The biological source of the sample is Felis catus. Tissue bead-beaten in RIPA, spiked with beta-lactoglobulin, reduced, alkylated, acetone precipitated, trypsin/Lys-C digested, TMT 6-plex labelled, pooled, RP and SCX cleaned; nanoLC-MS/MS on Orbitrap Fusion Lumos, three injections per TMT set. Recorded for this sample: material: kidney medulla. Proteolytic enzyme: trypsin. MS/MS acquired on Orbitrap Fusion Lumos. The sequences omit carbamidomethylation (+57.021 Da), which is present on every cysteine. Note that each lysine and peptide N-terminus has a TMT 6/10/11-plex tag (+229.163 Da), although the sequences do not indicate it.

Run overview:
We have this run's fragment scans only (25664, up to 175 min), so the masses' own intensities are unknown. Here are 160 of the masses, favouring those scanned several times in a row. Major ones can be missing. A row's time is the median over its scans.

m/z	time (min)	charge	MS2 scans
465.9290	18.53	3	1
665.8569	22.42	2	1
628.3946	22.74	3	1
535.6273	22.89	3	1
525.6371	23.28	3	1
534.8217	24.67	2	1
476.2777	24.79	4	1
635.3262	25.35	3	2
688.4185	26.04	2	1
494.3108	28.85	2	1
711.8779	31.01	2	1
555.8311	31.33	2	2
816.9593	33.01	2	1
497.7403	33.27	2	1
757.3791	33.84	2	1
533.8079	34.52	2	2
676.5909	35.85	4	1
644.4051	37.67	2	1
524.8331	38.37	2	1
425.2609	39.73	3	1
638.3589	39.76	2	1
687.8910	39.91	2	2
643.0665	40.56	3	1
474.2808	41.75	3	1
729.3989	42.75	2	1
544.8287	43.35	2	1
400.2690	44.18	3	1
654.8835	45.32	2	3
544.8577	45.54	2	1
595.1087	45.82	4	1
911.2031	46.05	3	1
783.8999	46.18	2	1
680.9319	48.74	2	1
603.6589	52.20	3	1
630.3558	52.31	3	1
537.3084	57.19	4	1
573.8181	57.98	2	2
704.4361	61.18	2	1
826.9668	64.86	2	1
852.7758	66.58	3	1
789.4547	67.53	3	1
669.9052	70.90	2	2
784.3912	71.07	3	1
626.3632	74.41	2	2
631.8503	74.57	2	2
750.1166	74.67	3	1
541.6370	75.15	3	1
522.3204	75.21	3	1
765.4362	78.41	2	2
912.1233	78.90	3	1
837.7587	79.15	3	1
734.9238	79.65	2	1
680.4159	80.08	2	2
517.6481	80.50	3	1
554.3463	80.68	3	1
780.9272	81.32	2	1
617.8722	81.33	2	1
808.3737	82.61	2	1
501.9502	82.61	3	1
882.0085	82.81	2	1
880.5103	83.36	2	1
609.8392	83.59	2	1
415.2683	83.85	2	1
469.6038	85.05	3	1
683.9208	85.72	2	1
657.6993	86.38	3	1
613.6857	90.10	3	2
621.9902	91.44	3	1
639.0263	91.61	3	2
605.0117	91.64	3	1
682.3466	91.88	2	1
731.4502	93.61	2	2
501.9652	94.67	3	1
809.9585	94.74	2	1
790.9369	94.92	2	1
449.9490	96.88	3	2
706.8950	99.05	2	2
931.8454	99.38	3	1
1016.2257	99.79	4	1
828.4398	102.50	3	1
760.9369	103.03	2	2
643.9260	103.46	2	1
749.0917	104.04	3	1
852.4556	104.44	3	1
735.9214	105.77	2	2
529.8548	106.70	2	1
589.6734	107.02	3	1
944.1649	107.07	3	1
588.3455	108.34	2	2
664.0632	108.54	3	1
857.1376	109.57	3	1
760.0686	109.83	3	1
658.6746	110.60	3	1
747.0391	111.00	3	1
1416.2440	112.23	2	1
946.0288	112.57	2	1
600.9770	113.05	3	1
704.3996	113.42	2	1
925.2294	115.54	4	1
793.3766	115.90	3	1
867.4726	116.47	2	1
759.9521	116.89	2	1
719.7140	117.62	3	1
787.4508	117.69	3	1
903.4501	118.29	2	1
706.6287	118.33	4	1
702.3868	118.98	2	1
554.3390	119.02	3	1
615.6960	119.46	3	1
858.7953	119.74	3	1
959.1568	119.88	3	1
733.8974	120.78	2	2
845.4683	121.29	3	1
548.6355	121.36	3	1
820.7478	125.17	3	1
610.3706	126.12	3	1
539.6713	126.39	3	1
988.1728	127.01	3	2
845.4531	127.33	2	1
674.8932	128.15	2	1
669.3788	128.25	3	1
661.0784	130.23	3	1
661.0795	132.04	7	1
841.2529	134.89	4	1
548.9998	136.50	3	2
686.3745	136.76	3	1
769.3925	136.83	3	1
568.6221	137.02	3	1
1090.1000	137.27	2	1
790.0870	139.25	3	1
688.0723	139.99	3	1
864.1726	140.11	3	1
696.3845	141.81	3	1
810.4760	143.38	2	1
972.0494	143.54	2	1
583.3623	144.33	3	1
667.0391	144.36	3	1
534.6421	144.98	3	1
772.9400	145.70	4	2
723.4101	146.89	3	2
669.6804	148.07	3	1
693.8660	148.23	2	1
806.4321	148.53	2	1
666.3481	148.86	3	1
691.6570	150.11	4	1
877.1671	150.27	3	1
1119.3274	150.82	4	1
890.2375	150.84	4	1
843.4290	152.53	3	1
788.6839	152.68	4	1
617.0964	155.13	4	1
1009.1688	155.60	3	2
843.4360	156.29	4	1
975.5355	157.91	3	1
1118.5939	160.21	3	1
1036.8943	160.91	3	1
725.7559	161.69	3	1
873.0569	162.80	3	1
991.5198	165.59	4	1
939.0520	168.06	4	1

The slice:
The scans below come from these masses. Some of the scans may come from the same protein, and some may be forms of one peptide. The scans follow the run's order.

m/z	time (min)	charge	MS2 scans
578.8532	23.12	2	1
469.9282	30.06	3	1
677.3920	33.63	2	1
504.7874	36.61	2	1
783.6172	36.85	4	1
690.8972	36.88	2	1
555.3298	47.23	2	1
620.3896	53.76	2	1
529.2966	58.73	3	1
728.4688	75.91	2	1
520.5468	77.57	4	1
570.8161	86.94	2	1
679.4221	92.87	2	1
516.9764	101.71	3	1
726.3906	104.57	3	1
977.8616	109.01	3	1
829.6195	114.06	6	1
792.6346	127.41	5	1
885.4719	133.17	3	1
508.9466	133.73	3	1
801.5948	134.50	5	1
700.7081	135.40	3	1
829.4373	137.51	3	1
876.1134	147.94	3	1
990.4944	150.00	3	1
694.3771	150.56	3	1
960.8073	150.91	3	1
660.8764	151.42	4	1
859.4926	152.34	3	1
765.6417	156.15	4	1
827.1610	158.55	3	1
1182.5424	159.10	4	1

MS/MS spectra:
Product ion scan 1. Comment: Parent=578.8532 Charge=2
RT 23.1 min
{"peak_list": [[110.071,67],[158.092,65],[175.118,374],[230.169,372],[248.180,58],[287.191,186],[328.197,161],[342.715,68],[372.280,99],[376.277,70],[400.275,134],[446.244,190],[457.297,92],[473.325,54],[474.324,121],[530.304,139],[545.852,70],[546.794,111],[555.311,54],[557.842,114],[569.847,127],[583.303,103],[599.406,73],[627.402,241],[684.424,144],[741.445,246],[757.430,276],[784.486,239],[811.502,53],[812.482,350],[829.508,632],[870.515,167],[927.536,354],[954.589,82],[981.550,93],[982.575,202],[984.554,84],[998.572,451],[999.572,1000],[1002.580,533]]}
Peptide: GLVGGAVAQR (70%) / GLVGAGVAQR (5%)
The peaks leave doubt about the order of one residue pair.
Fragment annotation (top candidate): 175.118 -> y1, 757.430 -> y8, 870.515 -> y9, 287.191 -> b1, 400.275 -> b2, 684.424 -> b6, 158.092 -> y1-NH3, 372.280 -> a2, 569.847 -> p-H2O²⁺, 230.169 -> tag ion

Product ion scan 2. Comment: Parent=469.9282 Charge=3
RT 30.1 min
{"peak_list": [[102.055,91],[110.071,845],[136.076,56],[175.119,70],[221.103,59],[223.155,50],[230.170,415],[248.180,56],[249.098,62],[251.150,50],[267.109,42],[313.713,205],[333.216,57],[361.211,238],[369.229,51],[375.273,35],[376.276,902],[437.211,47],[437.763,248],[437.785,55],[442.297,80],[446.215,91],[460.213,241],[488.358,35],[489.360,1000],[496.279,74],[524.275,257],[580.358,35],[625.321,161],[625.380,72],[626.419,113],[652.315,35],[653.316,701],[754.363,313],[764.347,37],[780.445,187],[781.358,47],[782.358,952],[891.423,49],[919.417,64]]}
Peptide: MYEEHLK (99%)
Fragment annotation: 376.276 -> y1, 489.360 -> y2, 626.419 -> y3, 313.713 -> y3²⁺, 361.211 -> b1, 524.275 -> b2, 653.316 -> b3, 782.358 -> b4, 919.417 -> b5, 460.213 -> b5²⁺, 369.229 -> y4-H2O²⁺, 764.347 -> b4-H2O, 333.216 -> a1, 496.279 -> a2, 625.321 -> a3, 754.363 -> a4, 891.423 -> a5, 223.155 -> internal HL-CO, 249.098 -> internal EH-H2O, 251.150 -> internal HL, 267.109 -> internal EH, 102.055 -> immonium E, 110.071 -> immonium H, 136.076 -> immonium Y, 230.170 -> tag ion

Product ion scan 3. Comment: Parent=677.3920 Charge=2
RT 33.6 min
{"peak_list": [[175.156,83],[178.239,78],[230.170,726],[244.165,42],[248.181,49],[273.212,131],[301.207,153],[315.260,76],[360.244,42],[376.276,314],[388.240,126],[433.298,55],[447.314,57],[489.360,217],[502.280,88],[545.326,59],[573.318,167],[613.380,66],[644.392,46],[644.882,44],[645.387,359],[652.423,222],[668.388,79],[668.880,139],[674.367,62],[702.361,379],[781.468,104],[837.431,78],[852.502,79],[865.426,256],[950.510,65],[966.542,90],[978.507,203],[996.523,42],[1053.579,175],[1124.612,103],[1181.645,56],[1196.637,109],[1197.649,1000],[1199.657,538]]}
Peptide: ASNAEYLK (99%)
Fragment annotation: 376.276 -> y1, 489.360 -> y2, 652.423 -> y3, 781.468 -> y4, 852.502 -> y5, 966.542 -> y6, 1053.579 -> y7, 301.207 -> b1, 388.240 -> b2, 502.280 -> b3, 573.318 -> b4, 702.361 -> b5, 865.426 -> b6, 978.507 -> b7, 273.212 -> a1, 360.244 -> a2, 545.326 -> a4, 674.367 -> a5, 837.431 -> a6, 950.510 -> a7, 668.388 -> p-H2O²⁺, 668.880 -> p-NH3²⁺, 230.170 -> tag ion

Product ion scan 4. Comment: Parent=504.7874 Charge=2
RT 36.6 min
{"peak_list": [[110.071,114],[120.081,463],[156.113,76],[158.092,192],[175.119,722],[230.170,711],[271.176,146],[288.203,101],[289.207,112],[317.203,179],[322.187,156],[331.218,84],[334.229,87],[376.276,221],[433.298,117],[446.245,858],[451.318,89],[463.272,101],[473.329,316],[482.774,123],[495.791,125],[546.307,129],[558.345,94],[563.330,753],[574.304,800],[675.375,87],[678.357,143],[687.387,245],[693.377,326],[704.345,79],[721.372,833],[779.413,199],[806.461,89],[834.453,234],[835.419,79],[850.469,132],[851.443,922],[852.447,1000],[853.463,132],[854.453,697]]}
Peptide: no confident match

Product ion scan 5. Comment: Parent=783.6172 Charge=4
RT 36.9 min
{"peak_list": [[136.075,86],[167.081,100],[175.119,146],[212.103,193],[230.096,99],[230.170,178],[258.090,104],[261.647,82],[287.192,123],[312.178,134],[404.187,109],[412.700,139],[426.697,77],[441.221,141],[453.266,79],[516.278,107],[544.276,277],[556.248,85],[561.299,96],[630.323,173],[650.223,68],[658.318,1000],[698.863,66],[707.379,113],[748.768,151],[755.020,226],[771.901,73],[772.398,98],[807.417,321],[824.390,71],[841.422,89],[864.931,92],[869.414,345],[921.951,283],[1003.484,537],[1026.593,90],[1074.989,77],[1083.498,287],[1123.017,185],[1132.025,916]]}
Peptide: GPCNPNPCYNDAECQVIKDEHR (99%)
Fragment annotation: 175.119 -> y1, 312.178 -> y2, 441.221 -> y3, 556.248 -> y4, 1026.593 -> y6, 707.379 -> y9²⁺, 771.901 -> y10²⁺, 807.417 -> y11²⁺, 864.931 -> y12²⁺, 921.951 -> y13²⁺, 1003.484 -> y14²⁺, 1083.498 -> y15²⁺, 1132.025 -> y16²⁺, 755.020 -> y16³⁺, 287.192 -> b1, 544.276 -> b3, 658.318 -> b4, 869.414 -> b6, 698.863 -> y9-NH3²⁺, 1074.989 -> y15-NH3²⁺, 1123.017 -> y16-H2O²⁺, 516.278 -> a3, 630.323 -> a4, 841.422 -> a6, 212.103 -> internal NP, 230.096 -> internal PC-CO, 258.090 -> internal PC, 650.223 -> internal PCYND, 136.075 -> immonium Y, 230.170 -> tag ion, 772.398 -> y10²⁺ iso1

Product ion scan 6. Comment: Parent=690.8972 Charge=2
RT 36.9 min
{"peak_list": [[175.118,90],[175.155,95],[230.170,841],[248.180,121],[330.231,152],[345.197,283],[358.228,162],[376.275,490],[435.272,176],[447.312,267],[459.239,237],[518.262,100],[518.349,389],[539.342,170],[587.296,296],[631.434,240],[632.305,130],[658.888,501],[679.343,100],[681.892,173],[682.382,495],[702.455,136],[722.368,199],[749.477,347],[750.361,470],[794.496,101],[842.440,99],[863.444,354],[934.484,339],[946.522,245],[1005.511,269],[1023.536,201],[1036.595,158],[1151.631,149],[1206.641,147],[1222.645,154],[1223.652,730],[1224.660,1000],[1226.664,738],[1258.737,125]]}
Peptide: DNQYLAAK (99%)
Fragment annotation: 376.275 -> y1, 447.312 -> y2, 518.349 -> y3, 631.434 -> y4, 794.496 -> y5, 1036.595 -> y7, 345.197 -> b1, 459.239 -> b2, 587.296 -> b3, 750.361 -> b4, 863.444 -> b5, 934.484 -> b6, 1005.511 -> b7, 722.368 -> a4, 681.892 -> p-H2O²⁺, 682.382 -> p-NH3²⁺, 230.170 -> tag ion

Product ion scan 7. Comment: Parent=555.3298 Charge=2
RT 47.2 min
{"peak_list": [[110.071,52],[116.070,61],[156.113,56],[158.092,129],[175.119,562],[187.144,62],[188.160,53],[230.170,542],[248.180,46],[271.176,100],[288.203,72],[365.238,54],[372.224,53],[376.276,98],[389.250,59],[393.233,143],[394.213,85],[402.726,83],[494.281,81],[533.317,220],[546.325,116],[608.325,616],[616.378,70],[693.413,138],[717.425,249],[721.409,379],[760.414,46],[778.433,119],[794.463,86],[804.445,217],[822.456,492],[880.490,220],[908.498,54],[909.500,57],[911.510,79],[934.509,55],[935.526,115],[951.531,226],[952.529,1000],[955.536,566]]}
Peptide: YTNLTLR (99%)
Fragment annotation: 175.119 -> y1, 288.203 -> y2, 389.250 -> y3, 616.378 -> y5, 717.425 -> y6, 393.233 -> b1, 494.281 -> b2, 608.325 -> b3, 721.409 -> b4, 822.456 -> b5, 158.092 -> y1-NH3, 271.176 -> y2-NH3, 372.224 -> y3-NH3, 804.445 -> b5-H2O, 365.238 -> a1, 693.413 -> a4, 794.463 -> a5, 546.325 -> p-H2O²⁺, 230.170 -> tag ion

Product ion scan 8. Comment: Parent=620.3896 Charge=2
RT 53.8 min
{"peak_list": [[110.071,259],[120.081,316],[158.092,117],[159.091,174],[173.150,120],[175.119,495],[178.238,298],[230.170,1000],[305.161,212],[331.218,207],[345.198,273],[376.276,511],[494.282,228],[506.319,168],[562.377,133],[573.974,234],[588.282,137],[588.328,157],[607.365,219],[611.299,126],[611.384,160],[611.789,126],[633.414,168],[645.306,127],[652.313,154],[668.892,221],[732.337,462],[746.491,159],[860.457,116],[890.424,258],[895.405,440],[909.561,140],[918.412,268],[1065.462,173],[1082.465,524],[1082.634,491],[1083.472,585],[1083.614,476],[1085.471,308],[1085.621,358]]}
Peptide: TYLASVK (99%)
Fragment annotation: 376.276 -> y1, 562.377 -> y3, 633.414 -> y4, 746.491 -> y5, 909.561 -> y6, 331.218 -> b1, 494.282 -> b2, 607.365 -> b3, 611.384 -> p-H2O²⁺, 230.170 -> tag ion

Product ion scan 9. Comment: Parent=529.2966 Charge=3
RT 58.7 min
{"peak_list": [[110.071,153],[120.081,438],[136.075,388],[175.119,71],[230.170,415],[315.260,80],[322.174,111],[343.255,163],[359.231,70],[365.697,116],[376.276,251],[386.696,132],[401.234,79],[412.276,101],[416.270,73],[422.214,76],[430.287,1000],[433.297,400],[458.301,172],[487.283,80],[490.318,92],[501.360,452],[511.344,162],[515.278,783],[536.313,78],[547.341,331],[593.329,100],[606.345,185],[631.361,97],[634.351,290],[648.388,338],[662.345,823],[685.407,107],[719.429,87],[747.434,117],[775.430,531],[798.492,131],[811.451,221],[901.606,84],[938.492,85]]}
Peptide: GNNFLYTNGK (99%)
Fragment annotation: 376.276 -> y1, 433.297 -> y2, 547.341 -> y3, 648.388 -> y4, 811.451 -> y5, 593.329 -> y8²⁺, 401.234 -> b2, 515.278 -> b3, 662.345 -> b4, 775.430 -> b5, 938.492 -> b6, 416.270 -> y2-NH3, 631.361 -> y4-NH3, 487.283 -> a3, 634.351 -> a4, 747.434 -> a5, 120.081 -> immonium F, 136.075 -> immonium Y, 230.170 -> tag ion

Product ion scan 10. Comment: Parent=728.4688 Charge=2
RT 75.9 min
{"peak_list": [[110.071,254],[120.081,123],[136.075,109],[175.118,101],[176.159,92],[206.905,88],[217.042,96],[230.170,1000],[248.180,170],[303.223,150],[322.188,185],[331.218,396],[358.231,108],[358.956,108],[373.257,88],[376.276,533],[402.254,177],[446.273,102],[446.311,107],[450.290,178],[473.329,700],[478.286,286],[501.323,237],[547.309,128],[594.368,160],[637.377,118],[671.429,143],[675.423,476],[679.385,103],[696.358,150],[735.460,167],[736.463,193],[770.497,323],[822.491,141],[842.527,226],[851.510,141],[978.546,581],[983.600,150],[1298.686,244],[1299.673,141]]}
Peptide: ATVLGVAAAPK (95%)
Fragment annotation: 376.276 -> y1, 473.329 -> y2, 842.527 -> y7, 402.254 -> b2, 501.323 -> b3, 671.429 -> b5, 770.497 -> b6, 983.600 -> b9, 230.170 -> tag ion

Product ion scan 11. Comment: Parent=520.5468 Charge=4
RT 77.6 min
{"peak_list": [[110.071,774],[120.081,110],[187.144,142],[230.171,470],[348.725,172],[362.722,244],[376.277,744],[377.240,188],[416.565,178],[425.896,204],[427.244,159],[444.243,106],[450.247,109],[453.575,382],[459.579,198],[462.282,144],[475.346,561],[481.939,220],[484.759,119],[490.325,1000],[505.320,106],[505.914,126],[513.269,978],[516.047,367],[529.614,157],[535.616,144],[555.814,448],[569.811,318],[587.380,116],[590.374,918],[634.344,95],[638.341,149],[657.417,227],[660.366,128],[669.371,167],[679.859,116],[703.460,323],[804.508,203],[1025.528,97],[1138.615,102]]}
Peptide: FIPHENGIHTIDVK selected as M+1 (85%)
Fragment annotation: 376.277 -> y1, 475.346 -> y2, 590.374 -> y3, 703.460 -> y4, 804.508 -> y5, 377.240 -> b1, 490.325 -> b2, 587.380 -> b3, 362.722 -> b4²⁺, 427.244 -> b5²⁺, 462.282 -> y6-H2O²⁺, 669.371 -> y10-NH3²⁺, 679.859 -> b10-NH3²⁺, 516.047 -> p-NH3⁴⁺, 110.071 -> immonium H, 120.081 -> immonium F, 230.171 -> tag ion

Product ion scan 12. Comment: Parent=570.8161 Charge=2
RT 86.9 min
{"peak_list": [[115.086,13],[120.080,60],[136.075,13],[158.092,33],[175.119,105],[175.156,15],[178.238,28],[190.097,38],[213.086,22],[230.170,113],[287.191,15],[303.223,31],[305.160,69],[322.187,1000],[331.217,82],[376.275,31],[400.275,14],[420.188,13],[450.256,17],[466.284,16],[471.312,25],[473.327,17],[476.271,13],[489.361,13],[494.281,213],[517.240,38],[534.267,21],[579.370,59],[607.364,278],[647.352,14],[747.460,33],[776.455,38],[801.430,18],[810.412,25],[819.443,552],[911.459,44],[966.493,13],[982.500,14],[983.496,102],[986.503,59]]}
Peptide: TYLPDFR (99%)
Fragment annotation: 175.119 -> y1, 322.187 -> y2, 534.267 -> y4, 647.352 -> y5, 810.412 -> y6, 331.217 -> b1, 494.281 -> b2, 607.364 -> b3, 819.443 -> b5, 158.092 -> y1-NH3, 305.160 -> y2-NH3, 420.188 -> y3-NH3, 517.240 -> y4-NH3, 476.271 -> b2-H2O, 801.430 -> b5-H2O, 303.223 -> a1, 466.284 -> a2, 579.370 -> a3, 213.086 -> internal PD, 120.080 -> immonium F, 136.075 -> immonium Y, 230.170 -> tag ion

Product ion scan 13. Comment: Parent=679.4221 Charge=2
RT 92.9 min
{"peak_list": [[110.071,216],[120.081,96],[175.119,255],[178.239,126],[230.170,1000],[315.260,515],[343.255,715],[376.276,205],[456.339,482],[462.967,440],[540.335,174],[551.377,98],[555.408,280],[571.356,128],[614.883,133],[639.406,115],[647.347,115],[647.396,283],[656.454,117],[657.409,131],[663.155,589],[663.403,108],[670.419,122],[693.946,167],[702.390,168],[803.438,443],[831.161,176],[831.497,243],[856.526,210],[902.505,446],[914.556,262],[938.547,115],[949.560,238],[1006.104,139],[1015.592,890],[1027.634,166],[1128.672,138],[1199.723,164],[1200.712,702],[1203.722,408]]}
Peptide: ILVTGGSGLVGR (99%)
Fragment annotation: 175.119 -> y1, 702.390 -> y8, 803.438 -> y9, 902.505 -> y10, 1015.592 -> y11, 343.255 -> b1, 456.339 -> b2, 555.408 -> b3, 656.454 -> b4, 914.556 -> b8, 1027.634 -> b9, 315.260 -> a1, 670.419 -> p-H2O²⁺, 230.170 -> tag ion

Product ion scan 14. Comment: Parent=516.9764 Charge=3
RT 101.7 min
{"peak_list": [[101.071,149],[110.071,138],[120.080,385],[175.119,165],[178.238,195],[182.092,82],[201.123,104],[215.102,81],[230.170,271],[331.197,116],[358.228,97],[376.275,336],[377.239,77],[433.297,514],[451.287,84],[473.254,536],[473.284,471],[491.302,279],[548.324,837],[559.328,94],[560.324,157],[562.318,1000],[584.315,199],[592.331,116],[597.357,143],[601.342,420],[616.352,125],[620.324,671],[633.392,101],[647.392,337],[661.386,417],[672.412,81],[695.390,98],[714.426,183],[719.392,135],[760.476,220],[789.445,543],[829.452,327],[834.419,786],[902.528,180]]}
Peptide: FGQVQLVDGK (99%)
Fragment annotation: 376.275 -> y1, 433.297 -> y2, 548.324 -> y3, 647.392 -> y4, 760.476 -> y5, 377.239 -> b1, 562.318 -> b3, 661.386 -> b4, 789.445 -> b5, 902.528 -> b6, 633.392 -> a4, 215.102 -> internal VD, 101.071 -> immonium Q, 120.080 -> immonium F, 230.170 -> tag ion

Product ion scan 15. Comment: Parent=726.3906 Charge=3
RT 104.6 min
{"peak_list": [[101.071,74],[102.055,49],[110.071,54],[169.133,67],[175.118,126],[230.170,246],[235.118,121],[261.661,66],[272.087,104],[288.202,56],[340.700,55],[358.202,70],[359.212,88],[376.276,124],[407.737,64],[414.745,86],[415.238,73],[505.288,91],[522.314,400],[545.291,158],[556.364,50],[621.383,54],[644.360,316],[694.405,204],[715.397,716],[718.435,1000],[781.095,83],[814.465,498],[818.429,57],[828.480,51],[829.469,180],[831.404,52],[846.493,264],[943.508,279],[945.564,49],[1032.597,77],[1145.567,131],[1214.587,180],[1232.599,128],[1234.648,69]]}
Peptide: EWVAVESDSVQPVPHLR (99%)
Fragment annotation: 175.118 -> y1, 288.202 -> y2, 522.314 -> y4, 261.661 -> y4²⁺, 621.383 -> y5, 718.435 -> y6, 846.493 -> y7, 945.564 -> y8, 1032.597 -> y9, 1234.648 -> y11, 359.212 -> b1, 545.291 -> b2, 644.360 -> b3, 715.397 -> b4, 814.465 -> b5, 943.508 -> b6, 1145.567 -> b8, 1232.599 -> b9, 505.288 -> y4-NH3, 829.469 -> y7-NH3, 415.238 -> y7-NH3²⁺, 1214.587 -> b9-H2O, 235.118 -> internal PH, 101.071 -> immonium Q, 102.055 -> immonium E, 110.071 -> immonium H, 230.170 -> tag ion

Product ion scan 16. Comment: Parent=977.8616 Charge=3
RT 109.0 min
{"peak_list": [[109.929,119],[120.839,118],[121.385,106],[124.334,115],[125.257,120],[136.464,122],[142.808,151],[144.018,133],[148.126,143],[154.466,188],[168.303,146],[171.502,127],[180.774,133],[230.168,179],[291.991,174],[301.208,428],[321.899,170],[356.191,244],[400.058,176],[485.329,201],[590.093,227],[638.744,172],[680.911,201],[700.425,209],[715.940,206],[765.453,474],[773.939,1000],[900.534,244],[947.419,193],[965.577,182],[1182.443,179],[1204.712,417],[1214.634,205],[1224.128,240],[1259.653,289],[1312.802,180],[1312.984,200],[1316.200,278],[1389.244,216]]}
Peptide: ALASGALSPSGEDGERPAAPPLATLPTR (90%)
Fragment annotation: 965.577 -> y9, 1204.712 -> y12, 680.911 -> y13²⁺, 773.939 -> y15²⁺, 1224.128 -> y25²⁺, 1259.653 -> y26²⁺, 1316.200 -> y27²⁺, 301.208 -> b1, 485.329 -> b3, 700.425 -> b6, 900.534 -> b8, 356.191 -> y3-NH3, 1214.634 -> b24-H2O²⁺, 230.168 -> tag ion

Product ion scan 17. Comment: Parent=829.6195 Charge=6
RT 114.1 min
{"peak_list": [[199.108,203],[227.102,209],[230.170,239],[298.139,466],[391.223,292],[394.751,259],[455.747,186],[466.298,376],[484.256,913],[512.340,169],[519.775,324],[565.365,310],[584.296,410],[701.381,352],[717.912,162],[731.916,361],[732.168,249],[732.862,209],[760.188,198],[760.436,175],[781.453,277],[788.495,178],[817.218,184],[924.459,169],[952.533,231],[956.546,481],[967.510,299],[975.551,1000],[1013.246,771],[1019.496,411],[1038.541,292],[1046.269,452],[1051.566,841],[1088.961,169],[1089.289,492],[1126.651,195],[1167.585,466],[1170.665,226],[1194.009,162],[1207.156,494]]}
Peptide: VHVSEEGAEPEAMLQVLGPKPTLPAGAEDTAKEDAANRK (90%)
Fragment annotation: 788.495 -> y5, 394.751 -> y5²⁺, 1051.566 -> y16²⁺, 701.381 -> y16³⁺, 1207.156 -> y19²⁺, 956.546 -> y21³⁺, 975.551 -> y22³⁺, 1013.246 -> y23³⁺, 1046.269 -> y24³⁺, 1088.961 -> y25³⁺, 1126.651 -> y26³⁺, 1194.009 -> y28³⁺, 466.298 -> b2, 565.365 -> b3, 391.223 -> b5²⁺, 455.747 -> b6²⁺, 967.510 -> b7, 484.256 -> b7²⁺, 1038.541 -> b8, 519.775 -> b8²⁺, 1167.585 -> b9, 584.296 -> b9²⁺, 732.862 -> b12²⁺, 199.108 -> internal PT, 227.102 -> internal EP, 298.139 -> internal AEP, 512.340 -> internal GPK, 230.170 -> tag ion, 1089.289 -> y25³⁺ iso1

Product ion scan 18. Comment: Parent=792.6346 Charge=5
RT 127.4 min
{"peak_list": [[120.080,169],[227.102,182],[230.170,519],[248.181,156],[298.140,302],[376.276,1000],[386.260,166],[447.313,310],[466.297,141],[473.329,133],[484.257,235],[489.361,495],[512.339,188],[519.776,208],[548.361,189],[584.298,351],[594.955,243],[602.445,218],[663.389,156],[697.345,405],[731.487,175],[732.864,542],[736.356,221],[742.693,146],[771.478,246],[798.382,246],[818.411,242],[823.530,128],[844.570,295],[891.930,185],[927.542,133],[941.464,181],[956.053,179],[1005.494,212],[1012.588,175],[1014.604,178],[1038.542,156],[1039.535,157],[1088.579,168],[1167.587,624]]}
Compared with scan 17, the neutral mass is about 1013.54 Da lighter. Recurring here: scan 17's b2, b7²⁺, b8, b8²⁺, b9, b9²⁺ and b12²⁺.
Peptide: VHVSEEGAEPEAMLQVLGPKPTLPAGAEDTAK (90%)
Fragment annotation: 376.276 -> y1, 447.313 -> y2, 548.361 -> y3, 663.389 -> y4, 1088.579 -> y9, 927.542 -> y14²⁺, 956.053 -> y15²⁺, 1012.588 -> y16²⁺, 466.297 -> b2, 484.257 -> b7²⁺, 1038.542 -> b8, 519.776 -> b8²⁺, 1167.587 -> b9, 584.298 -> b9²⁺, 697.345 -> b11²⁺, 732.864 -> b12²⁺, 798.382 -> b13²⁺, 227.102 -> internal EP, 298.140 -> internal AEP, 512.339 -> internal GPK, 230.170 -> tag ion

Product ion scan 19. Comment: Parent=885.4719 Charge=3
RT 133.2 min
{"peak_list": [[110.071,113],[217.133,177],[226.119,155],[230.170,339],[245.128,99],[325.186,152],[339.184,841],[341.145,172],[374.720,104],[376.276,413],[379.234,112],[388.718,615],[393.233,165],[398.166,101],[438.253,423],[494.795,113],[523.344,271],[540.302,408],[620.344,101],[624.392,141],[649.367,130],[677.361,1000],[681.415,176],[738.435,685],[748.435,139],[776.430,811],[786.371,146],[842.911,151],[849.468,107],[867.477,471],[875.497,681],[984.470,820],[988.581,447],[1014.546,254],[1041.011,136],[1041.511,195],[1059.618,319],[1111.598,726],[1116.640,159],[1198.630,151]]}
Peptide: YFHVVIAGPQDSPFEGGTFK (99%)
Fragment annotation: 376.276 -> y1, 523.344 -> y2, 624.392 -> y3, 681.415 -> y4, 738.435 -> y5, 867.477 -> y6, 1014.546 -> y7, 1111.598 -> y8, 1198.630 -> y9, 393.233 -> b1, 540.302 -> b2, 677.361 -> b3, 339.184 -> b3²⁺, 776.430 -> b4, 388.718 -> b4²⁺, 875.497 -> b5, 438.253 -> b5²⁺, 988.581 -> b6, 494.795 -> b6²⁺, 1059.618 -> b7, 1116.640 -> b8, 849.468 -> y6-H2O, 649.367 -> a3, 748.435 -> a4, 217.133 -> internal PF-CO, 226.119 -> internal PQ, 245.128 -> internal PF, 341.145 -> internal PQD, 398.166 -> internal GPQD, 110.071 -> immonium H, 230.170 -> tag ion

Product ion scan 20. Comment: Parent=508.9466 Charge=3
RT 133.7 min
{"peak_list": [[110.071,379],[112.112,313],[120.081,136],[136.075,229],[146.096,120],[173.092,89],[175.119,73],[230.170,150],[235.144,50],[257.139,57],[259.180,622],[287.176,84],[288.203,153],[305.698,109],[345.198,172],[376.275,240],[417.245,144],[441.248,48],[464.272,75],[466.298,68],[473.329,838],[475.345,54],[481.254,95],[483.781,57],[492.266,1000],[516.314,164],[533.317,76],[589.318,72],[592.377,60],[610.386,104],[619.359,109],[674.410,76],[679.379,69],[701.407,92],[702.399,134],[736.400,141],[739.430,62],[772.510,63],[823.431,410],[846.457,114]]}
Peptide: DFPLSGYVELR (99%)
Fragment annotation: 175.119 -> y1, 288.203 -> y2, 417.245 -> y3, 516.314 -> y4, 679.379 -> y5, 736.400 -> y6, 823.431 -> y7, 345.198 -> b1, 492.266 -> b2, 589.318 -> b3, 702.399 -> b4, 846.457 -> b6, 464.272 -> a2, 674.410 -> a4, 120.081 -> immonium F, 136.075 -> immonium Y, 230.170 -> tag ion

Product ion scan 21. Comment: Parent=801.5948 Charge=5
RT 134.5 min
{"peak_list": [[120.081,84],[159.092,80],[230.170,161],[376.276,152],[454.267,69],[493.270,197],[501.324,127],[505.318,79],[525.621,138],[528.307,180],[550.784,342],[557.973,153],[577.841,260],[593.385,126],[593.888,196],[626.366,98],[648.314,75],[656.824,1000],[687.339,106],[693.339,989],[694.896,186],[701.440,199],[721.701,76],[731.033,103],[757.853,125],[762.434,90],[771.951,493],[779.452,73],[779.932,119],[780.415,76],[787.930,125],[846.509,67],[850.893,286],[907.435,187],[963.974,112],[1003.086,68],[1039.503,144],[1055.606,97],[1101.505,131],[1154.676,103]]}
Peptide: ALDRLQEVPHEGPMCDLLWSDPDDRGGWGISPR (90%)
Fragment annotation: 493.270 -> y9²⁺, 550.784 -> y10²⁺, 656.824 -> y12²⁺, 757.853 -> y14²⁺, 850.893 -> y15²⁺, 907.435 -> y16²⁺, 963.974 -> y17²⁺, 1101.505 -> y19²⁺, 1055.606 -> b7, 528.307 -> b7²⁺, 1154.676 -> b8, 577.841 -> b8²⁺, 626.366 -> b9²⁺, 694.896 -> b10²⁺, 787.930 -> b12²⁺, 525.621 -> b12³⁺, 557.973 -> b13³⁺, 1039.503 -> b16²⁺, 693.339 -> b16³⁺, 731.033 -> b17³⁺, 648.314 -> y12-NH3²⁺, 501.324 -> a3, 159.092 -> immonium W, 230.170 -> tag ion

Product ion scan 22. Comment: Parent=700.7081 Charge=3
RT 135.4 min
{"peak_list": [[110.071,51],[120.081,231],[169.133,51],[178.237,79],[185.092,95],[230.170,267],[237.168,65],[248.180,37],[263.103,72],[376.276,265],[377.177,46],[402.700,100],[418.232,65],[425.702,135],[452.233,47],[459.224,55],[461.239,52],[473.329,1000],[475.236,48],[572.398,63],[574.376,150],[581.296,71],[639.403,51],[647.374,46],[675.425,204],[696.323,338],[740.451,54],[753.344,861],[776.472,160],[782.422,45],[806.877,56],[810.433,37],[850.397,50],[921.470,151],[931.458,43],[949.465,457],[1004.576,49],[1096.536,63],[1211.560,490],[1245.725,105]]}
Peptide: GMYDGPVFDLTTTPK (99%)
Fragment annotation: 376.276 -> y1, 473.329 -> y2, 237.168 -> y2²⁺, 574.376 -> y3, 675.425 -> y4, 776.472 -> y5, 1004.576 -> y7, 418.232 -> b2, 581.296 -> b3, 696.323 -> b4, 753.344 -> b5, 850.397 -> b6, 949.465 -> b7, 1096.536 -> b8, 1211.560 -> b9, 931.458 -> b7-H2O, 921.470 -> a7, 263.103 -> internal FD, 459.224 -> internal PVFD, 120.081 -> immonium F, 230.170 -> tag ion

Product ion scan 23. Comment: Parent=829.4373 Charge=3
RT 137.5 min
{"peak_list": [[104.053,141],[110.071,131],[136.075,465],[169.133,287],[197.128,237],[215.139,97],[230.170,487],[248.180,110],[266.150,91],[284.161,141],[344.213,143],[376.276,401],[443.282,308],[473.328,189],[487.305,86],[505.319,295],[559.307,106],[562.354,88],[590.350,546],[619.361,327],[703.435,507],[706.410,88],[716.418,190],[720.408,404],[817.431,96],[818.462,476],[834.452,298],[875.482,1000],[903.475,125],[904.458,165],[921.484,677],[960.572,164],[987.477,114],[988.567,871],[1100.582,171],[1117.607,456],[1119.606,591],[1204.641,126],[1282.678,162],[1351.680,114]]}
Peptide: NVFIN(deam)GIMYSPVSNTNEK (99%)
Fragment annotation: 376.276 -> y1, 505.319 -> y2, 619.361 -> y3, 720.408 -> y4, 834.452 -> y5, 921.484 -> y6, 1117.607 -> y8, 559.307 -> y8²⁺, 1204.641 -> y9, 344.213 -> b1, 443.282 -> b2, 590.350 -> b3, 703.435 -> b4, 818.462 -> b5, 875.482 -> b6, 988.567 -> b7, 1119.606 -> b8, 1282.678 -> b9, 487.305 -> y2-H2O, 817.431 -> y5-NH3, 903.475 -> y6-H2O, 904.458 -> y6-NH3, 1100.582 -> y8-NH3, 562.354 -> a3, 960.572 -> a7, 169.133 -> internal PV-CO, 197.128 -> internal PV, 266.150 -> internal SPV-H2O, 284.161 -> internal SPV, 104.053 -> immonium M, 136.075 -> immonium Y, 230.170 -> tag ion

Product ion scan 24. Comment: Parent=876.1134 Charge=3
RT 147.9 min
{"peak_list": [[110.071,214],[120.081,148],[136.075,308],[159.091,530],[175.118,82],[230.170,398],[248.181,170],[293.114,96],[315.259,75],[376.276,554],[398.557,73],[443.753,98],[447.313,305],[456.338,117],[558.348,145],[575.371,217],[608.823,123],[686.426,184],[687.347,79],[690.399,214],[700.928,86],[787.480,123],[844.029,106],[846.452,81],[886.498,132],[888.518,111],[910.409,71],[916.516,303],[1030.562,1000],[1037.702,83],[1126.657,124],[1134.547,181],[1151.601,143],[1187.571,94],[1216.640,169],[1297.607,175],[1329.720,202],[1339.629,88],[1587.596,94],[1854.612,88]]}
Peptide: LLTETENWLYEEGEDQAK (99%)
Fragment annotation: 376.276 -> y1, 447.313 -> y2, 575.371 -> y3, 690.399 -> y4, 1134.547 -> y8, 1297.607 -> y9, 456.338 -> b2, 686.426 -> b4, 787.480 -> b5, 916.516 -> b6, 1030.562 -> b7, 1216.640 -> b8, 1329.720 -> b9, 558.348 -> y3-NH3, 315.259 -> a1, 888.518 -> a6, 293.114 -> internal YE, 136.075 -> immonium Y, 159.091 -> immonium W, 230.170 -> tag ion

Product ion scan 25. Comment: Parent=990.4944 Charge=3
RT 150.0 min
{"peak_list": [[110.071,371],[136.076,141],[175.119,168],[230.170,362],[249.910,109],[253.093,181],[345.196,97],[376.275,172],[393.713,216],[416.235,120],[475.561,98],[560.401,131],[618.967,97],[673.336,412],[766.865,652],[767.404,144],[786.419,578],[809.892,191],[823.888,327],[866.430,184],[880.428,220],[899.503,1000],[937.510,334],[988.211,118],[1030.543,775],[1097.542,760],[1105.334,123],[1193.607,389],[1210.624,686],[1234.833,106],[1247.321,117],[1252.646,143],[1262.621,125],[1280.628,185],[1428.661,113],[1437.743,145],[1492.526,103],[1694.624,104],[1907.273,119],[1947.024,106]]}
Peptide: ADQELLMYSHDNIICGITSVAFSR (99%)
Fragment annotation: 175.119 -> y1, 767.404 -> y7, 937.510 -> y9, 1097.542 -> y10, 1210.624 -> y11, 1437.743 -> y13, 416.235 -> b2, 673.336 -> b4, 786.419 -> b5, 899.503 -> b6, 1030.543 -> b7, 1193.607 -> b8, 1280.628 -> b9, 766.865 -> b11²⁺, 823.888 -> b12²⁺, 880.428 -> b13²⁺, 1262.621 -> b9-H2O, 1252.646 -> a9, 253.093 -> internal HD, 110.071 -> immonium H, 136.076 -> immonium Y, 230.170 -> tag ion

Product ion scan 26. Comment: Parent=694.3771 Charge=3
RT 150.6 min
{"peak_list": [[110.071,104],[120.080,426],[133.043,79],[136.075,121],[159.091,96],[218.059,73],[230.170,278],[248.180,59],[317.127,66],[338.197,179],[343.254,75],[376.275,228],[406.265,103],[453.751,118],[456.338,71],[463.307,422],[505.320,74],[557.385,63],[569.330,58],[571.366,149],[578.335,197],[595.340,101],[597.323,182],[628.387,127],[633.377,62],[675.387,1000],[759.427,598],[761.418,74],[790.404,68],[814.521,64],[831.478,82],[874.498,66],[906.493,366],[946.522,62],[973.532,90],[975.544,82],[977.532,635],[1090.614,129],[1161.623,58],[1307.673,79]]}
Peptide: ILDGMFAICGVPDSK (99%)
Fragment annotation: 376.275 -> y1, 463.307 -> y2, 578.335 -> y3, 675.387 -> y4, 338.197 -> y4²⁺, 831.478 -> y6, 343.254 -> b1, 456.338 -> b2, 571.366 -> b3, 628.387 -> b4, 759.427 -> b5, 906.493 -> b6, 977.532 -> b7, 1090.614 -> b8, 1307.673 -> b10, 218.059 -> internal CG, 317.127 -> internal CGV, 120.080 -> immonium F, 133.043 -> immonium C(cam), 230.170 -> tag ion

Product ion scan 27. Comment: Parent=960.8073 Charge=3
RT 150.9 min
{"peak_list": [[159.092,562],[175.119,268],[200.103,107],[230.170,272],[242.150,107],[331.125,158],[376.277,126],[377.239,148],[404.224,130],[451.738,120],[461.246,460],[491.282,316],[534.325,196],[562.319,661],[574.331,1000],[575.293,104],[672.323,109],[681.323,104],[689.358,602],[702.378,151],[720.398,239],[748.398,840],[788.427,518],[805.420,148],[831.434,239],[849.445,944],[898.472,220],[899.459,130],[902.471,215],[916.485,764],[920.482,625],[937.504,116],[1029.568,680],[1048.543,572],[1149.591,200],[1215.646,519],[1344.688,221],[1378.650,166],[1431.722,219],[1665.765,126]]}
Peptide: FNAWTAQTNDASEWLQVDLGTQR (99%)
Fragment annotation: 175.119 -> y1, 404.224 -> y3, 461.246 -> y4, 574.331 -> y5, 689.358 -> y6, 788.427 -> y7, 916.485 -> y8, 1029.568 -> y9, 1215.646 -> y10, 1344.688 -> y11, 1431.722 -> y12, 377.239 -> b1, 491.282 -> b2, 562.319 -> b3, 748.398 -> b4, 849.445 -> b5, 920.482 -> b6, 1048.543 -> b7, 1149.591 -> b8, 1378.650 -> b10, 1665.765 -> b13, 898.472 -> y8-H2O, 899.459 -> y8-NH3, 831.434 -> b5-H2O, 902.471 -> b6-H2O, 534.325 -> a3, 720.398 -> a4, 200.103 -> internal AQ, 242.150 -> internal LQ, 331.125 -> internal TND, 159.092 -> immonium W, 230.170 -> tag ion

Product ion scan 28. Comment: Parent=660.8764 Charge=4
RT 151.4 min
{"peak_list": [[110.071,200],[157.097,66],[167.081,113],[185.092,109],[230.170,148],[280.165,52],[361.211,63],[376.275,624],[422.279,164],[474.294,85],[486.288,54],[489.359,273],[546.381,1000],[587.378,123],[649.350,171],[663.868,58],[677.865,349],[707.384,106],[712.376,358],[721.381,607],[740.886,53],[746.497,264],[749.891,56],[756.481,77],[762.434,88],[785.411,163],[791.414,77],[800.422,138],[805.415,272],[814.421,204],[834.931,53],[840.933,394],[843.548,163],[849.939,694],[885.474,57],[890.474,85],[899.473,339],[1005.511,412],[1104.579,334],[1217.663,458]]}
Peptide: MLISSEDVLHSWAVPSLGLK (99%)
Fragment annotation: 376.275 -> y1, 489.359 -> y2, 546.381 -> y3, 746.497 -> y5, 843.548 -> y6, 422.279 -> y6²⁺, 361.211 -> b1, 474.294 -> b2, 587.378 -> b3, 1005.511 -> b7, 1104.579 -> b8, 1217.663 -> b9, 677.865 -> b10²⁺, 721.381 -> b11²⁺, 814.421 -> b12²⁺, 849.939 -> b13²⁺, 899.473 -> b14²⁺, 712.376 -> b11-H2O²⁺, 805.415 -> b12-H2O²⁺, 840.933 -> b13-H2O²⁺, 157.097 -> internal PS-CO, 167.081 -> internal PS-H2O, 185.092 -> internal PS, 110.071 -> immonium H, 230.170 -> tag ion

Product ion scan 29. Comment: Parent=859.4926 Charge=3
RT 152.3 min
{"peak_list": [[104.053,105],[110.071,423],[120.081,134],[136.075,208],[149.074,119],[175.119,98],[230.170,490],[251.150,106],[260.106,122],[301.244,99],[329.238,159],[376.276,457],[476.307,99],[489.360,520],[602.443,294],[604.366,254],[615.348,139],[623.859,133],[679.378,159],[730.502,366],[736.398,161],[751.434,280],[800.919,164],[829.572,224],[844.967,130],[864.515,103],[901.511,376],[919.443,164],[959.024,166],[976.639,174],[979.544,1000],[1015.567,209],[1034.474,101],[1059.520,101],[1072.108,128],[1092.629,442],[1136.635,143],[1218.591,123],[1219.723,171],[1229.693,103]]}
Peptide: VFQFIDLHQNEFVQILK (99%)
Fragment annotation: 376.276 -> y1, 489.360 -> y2, 602.443 -> y3, 730.502 -> y4, 829.572 -> y5, 976.639 -> y6, 1219.723 -> y8, 329.238 -> b1, 476.307 -> b2, 604.366 -> b3, 751.434 -> b4, 864.515 -> b5, 979.544 -> b6, 1092.629 -> b7, 1229.693 -> b8, 615.348 -> b8²⁺, 679.378 -> b9²⁺, 736.398 -> b10²⁺, 800.919 -> b11²⁺, 301.244 -> a1, 251.150 -> internal LH, 110.071 -> immonium H, 120.081 -> immonium F, 230.170 -> tag ion

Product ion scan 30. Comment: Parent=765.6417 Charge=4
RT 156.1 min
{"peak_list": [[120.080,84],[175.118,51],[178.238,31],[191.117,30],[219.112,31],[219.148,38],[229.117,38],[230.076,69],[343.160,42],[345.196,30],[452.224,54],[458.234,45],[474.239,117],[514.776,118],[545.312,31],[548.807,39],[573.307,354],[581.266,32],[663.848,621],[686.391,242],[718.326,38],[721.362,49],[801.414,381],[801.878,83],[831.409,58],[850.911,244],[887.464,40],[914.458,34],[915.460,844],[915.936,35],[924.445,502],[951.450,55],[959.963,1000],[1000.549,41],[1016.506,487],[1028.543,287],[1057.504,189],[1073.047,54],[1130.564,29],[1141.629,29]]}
Peptide: TERFGQGGAGPVGGQGPRGMGPGTPAGYGR selected as M+1 (35%)
Fragment annotation: 175.118 -> y1, 452.224 -> y4, 721.362 -> y7, 914.458 -> y10-H2O, 120.080 -> immonium F, 915.460 -> y10-H2O iso1

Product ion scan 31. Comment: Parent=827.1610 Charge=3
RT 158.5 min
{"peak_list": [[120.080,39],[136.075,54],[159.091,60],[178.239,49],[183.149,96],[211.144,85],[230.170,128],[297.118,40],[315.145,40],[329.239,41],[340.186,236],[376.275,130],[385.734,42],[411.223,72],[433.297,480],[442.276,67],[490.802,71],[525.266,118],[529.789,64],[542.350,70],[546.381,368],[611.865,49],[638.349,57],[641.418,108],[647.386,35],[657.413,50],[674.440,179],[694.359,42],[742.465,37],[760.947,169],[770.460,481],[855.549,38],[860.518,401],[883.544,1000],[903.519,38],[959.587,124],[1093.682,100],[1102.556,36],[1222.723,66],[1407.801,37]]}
Peptide: VVNVELPIEANLVWQLGK (99%)
Fragment annotation: 376.275 -> y1, 433.297 -> y2, 546.381 -> y3, 674.440 -> y4, 860.518 -> y5, 959.587 -> y6, 329.239 -> b1, 542.350 -> b3, 641.418 -> b4, 770.460 -> b5, 883.544 -> b6, 1093.682 -> b8, 1222.723 -> b9, 1407.801 -> b11, 657.413 -> y4-NH3, 742.465 -> a5, 855.549 -> a6, 183.149 -> internal LP-CO, 211.144 -> internal LP, 315.145 -> internal WQ, 340.186 -> internal ELP, 411.223 -> internal PIEA, 525.266 -> internal PIEAN, 638.349 -> internal PIEANL, 159.091 -> immonium W, 230.170 -> tag ion

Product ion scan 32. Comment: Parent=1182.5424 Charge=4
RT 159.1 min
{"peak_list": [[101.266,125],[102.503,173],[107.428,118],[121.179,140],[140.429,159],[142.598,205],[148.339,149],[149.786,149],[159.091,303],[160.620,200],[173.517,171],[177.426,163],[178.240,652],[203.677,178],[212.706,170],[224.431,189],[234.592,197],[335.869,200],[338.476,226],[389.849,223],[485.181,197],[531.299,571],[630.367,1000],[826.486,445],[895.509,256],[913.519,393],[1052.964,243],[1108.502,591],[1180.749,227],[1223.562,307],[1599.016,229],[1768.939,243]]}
Peptide: ATEVPVSWESFNN(deam)GDCFILDLGNDIYQWCGSNSNRFER (35%) / ATEVPVSWESFNNGDCFILDLGNDIYQWCGSNSNRFER selected as M+1 (15%) / ATEVPVSWESFN(deam)NGDCFILDLGNDIYQWCGSNSNRFER (5%)
Either deamidation, or the instrument picked a heavier isotope.
Fragment annotation (top candidate): 1108.502 -> y18²⁺, 531.299 -> b3, 630.367 -> b4, 826.486 -> b6, 913.519 -> b7, 895.509 -> b7-H2O, 159.091 -> immonium W

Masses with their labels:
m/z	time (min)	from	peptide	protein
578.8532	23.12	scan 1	GLVGGAVAQR (uncertain)	M6PR, if the peptide is right
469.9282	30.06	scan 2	MYEEHLK	ERH
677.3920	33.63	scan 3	ASNAEYLK	MFGE8
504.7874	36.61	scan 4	no label	-
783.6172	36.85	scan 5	GPCNPNPCYNDAECQVIKDEHR	MFGE8
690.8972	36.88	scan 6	DNQYLAAK	CNDP1
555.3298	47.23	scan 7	YTNLTLR	WDR1
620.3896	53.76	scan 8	TYLASVK	BIN1
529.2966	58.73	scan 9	GNNFLYTNGK	WDR1
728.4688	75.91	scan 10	ATVLGVAAAPK	GAA
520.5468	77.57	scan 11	FIPHENGIHTIDVK selected as M+1	FLNB
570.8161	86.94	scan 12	TYLPDFR	GFUS
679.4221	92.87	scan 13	ILVTGGSGLVGR	GFUS
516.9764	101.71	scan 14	FGQVQLVDGK	A2M
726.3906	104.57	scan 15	EWVAVESDSVQPVPHLR	CNDP1
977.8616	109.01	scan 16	ALASGALSPSGEDGERPAAPPLATLPTR	MYLK
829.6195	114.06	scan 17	VHVSEEGAEPEAMLQVLGPKPTLPAGAEDTAKEDAANRK	GSN
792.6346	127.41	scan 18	VHVSEEGAEPEAMLQVLGPKPTLPAGAEDTAK	GSN
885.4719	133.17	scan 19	YFHVVIAGPQDSPFEGGTFK	UBE2N
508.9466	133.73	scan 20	DFPLSGYVELR	NDUFS3
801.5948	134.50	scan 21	ALDRLQEVPHEGPMCDLLWSDPDDRGGWGISPR	PPP2CA
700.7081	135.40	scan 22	GMYDGPVFDLTTTPK	DPYSL3
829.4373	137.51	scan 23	NVFIN(deam)GIMYSPVSNTNEK	A2M
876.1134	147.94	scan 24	LLTETENWLYEEGEDQAK	HSPA4L
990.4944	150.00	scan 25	ADQELLMYSHDNIICGITSVAFSR	GNB2
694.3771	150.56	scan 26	ILDGMFAICGVPDSK	HARS1
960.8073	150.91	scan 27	FNAWTAQTNDASEWLQVDLGTQR	MFGE8
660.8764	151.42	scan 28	MLISSEDVLHSWAVPSLGLK	MT-CO2
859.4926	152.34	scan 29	VFQFIDLHQNEFVQILK	CNDP1
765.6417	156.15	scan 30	TERFGQGGAGPVGGQGPRGMGPGTPAGYGR selected as M+1 (only a guess)	-
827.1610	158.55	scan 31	VVNVELPIEANLVWQLGK	HSPA4L
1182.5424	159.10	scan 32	ATEVPVSWESFNN(deam)GDCFILDLGNDIYQWCGSNSNRFER (only a guess)	GSN, if the peptide is right

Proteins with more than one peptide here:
- Scans 3, 5 and 27: 3 peptides of Milk fat globule EGF and factor V/VIII domain containing (MFGE8, A0ABI7YUF9). These scans cover residues 59-80, 183-190 and 310-332 of its 422 residues.
- Scans 6, 15 and 29: 3 peptides of Peptidase M20 dimerisation domain-containing protein (CNDP1, A0ABI7X591). These scans cover residues 15-48 and 401-408 of its 515 residues.
- Scans 7 and 9: 2 peptides of WD repeat domain 1 (WDR1, A0ABI7ZXA9). These scans cover residues 29-38 and 390-396 of its 606 residues.
- Scans 12 and 13: 2 peptides of GDP-L-fucose synthase (GFUS, A0ABI7VUK0). These scans cover residues 16-27 and 297-303 of its 327 residues.
- Scans 14 and 23: 2 peptides of Alpha-2-macroglobulin (A2M, A0ABI7YCN6). These scans cover residues 355-364 and 638-655 of its 1464 residues.
- Scans 17 and 18: 2 peptides of Gelsolin (GSN, A0ABI7X3H6). These scans cover residues 267-305 of its 791 residues. Scan 32 may belong here too.
- Scans 24 and 31: 2 peptides of Heat shock protein 105 kDa (HSPA4L, A0ABI7YCK3). These scans cover residues 613-630 and 690-707 of its 880 residues.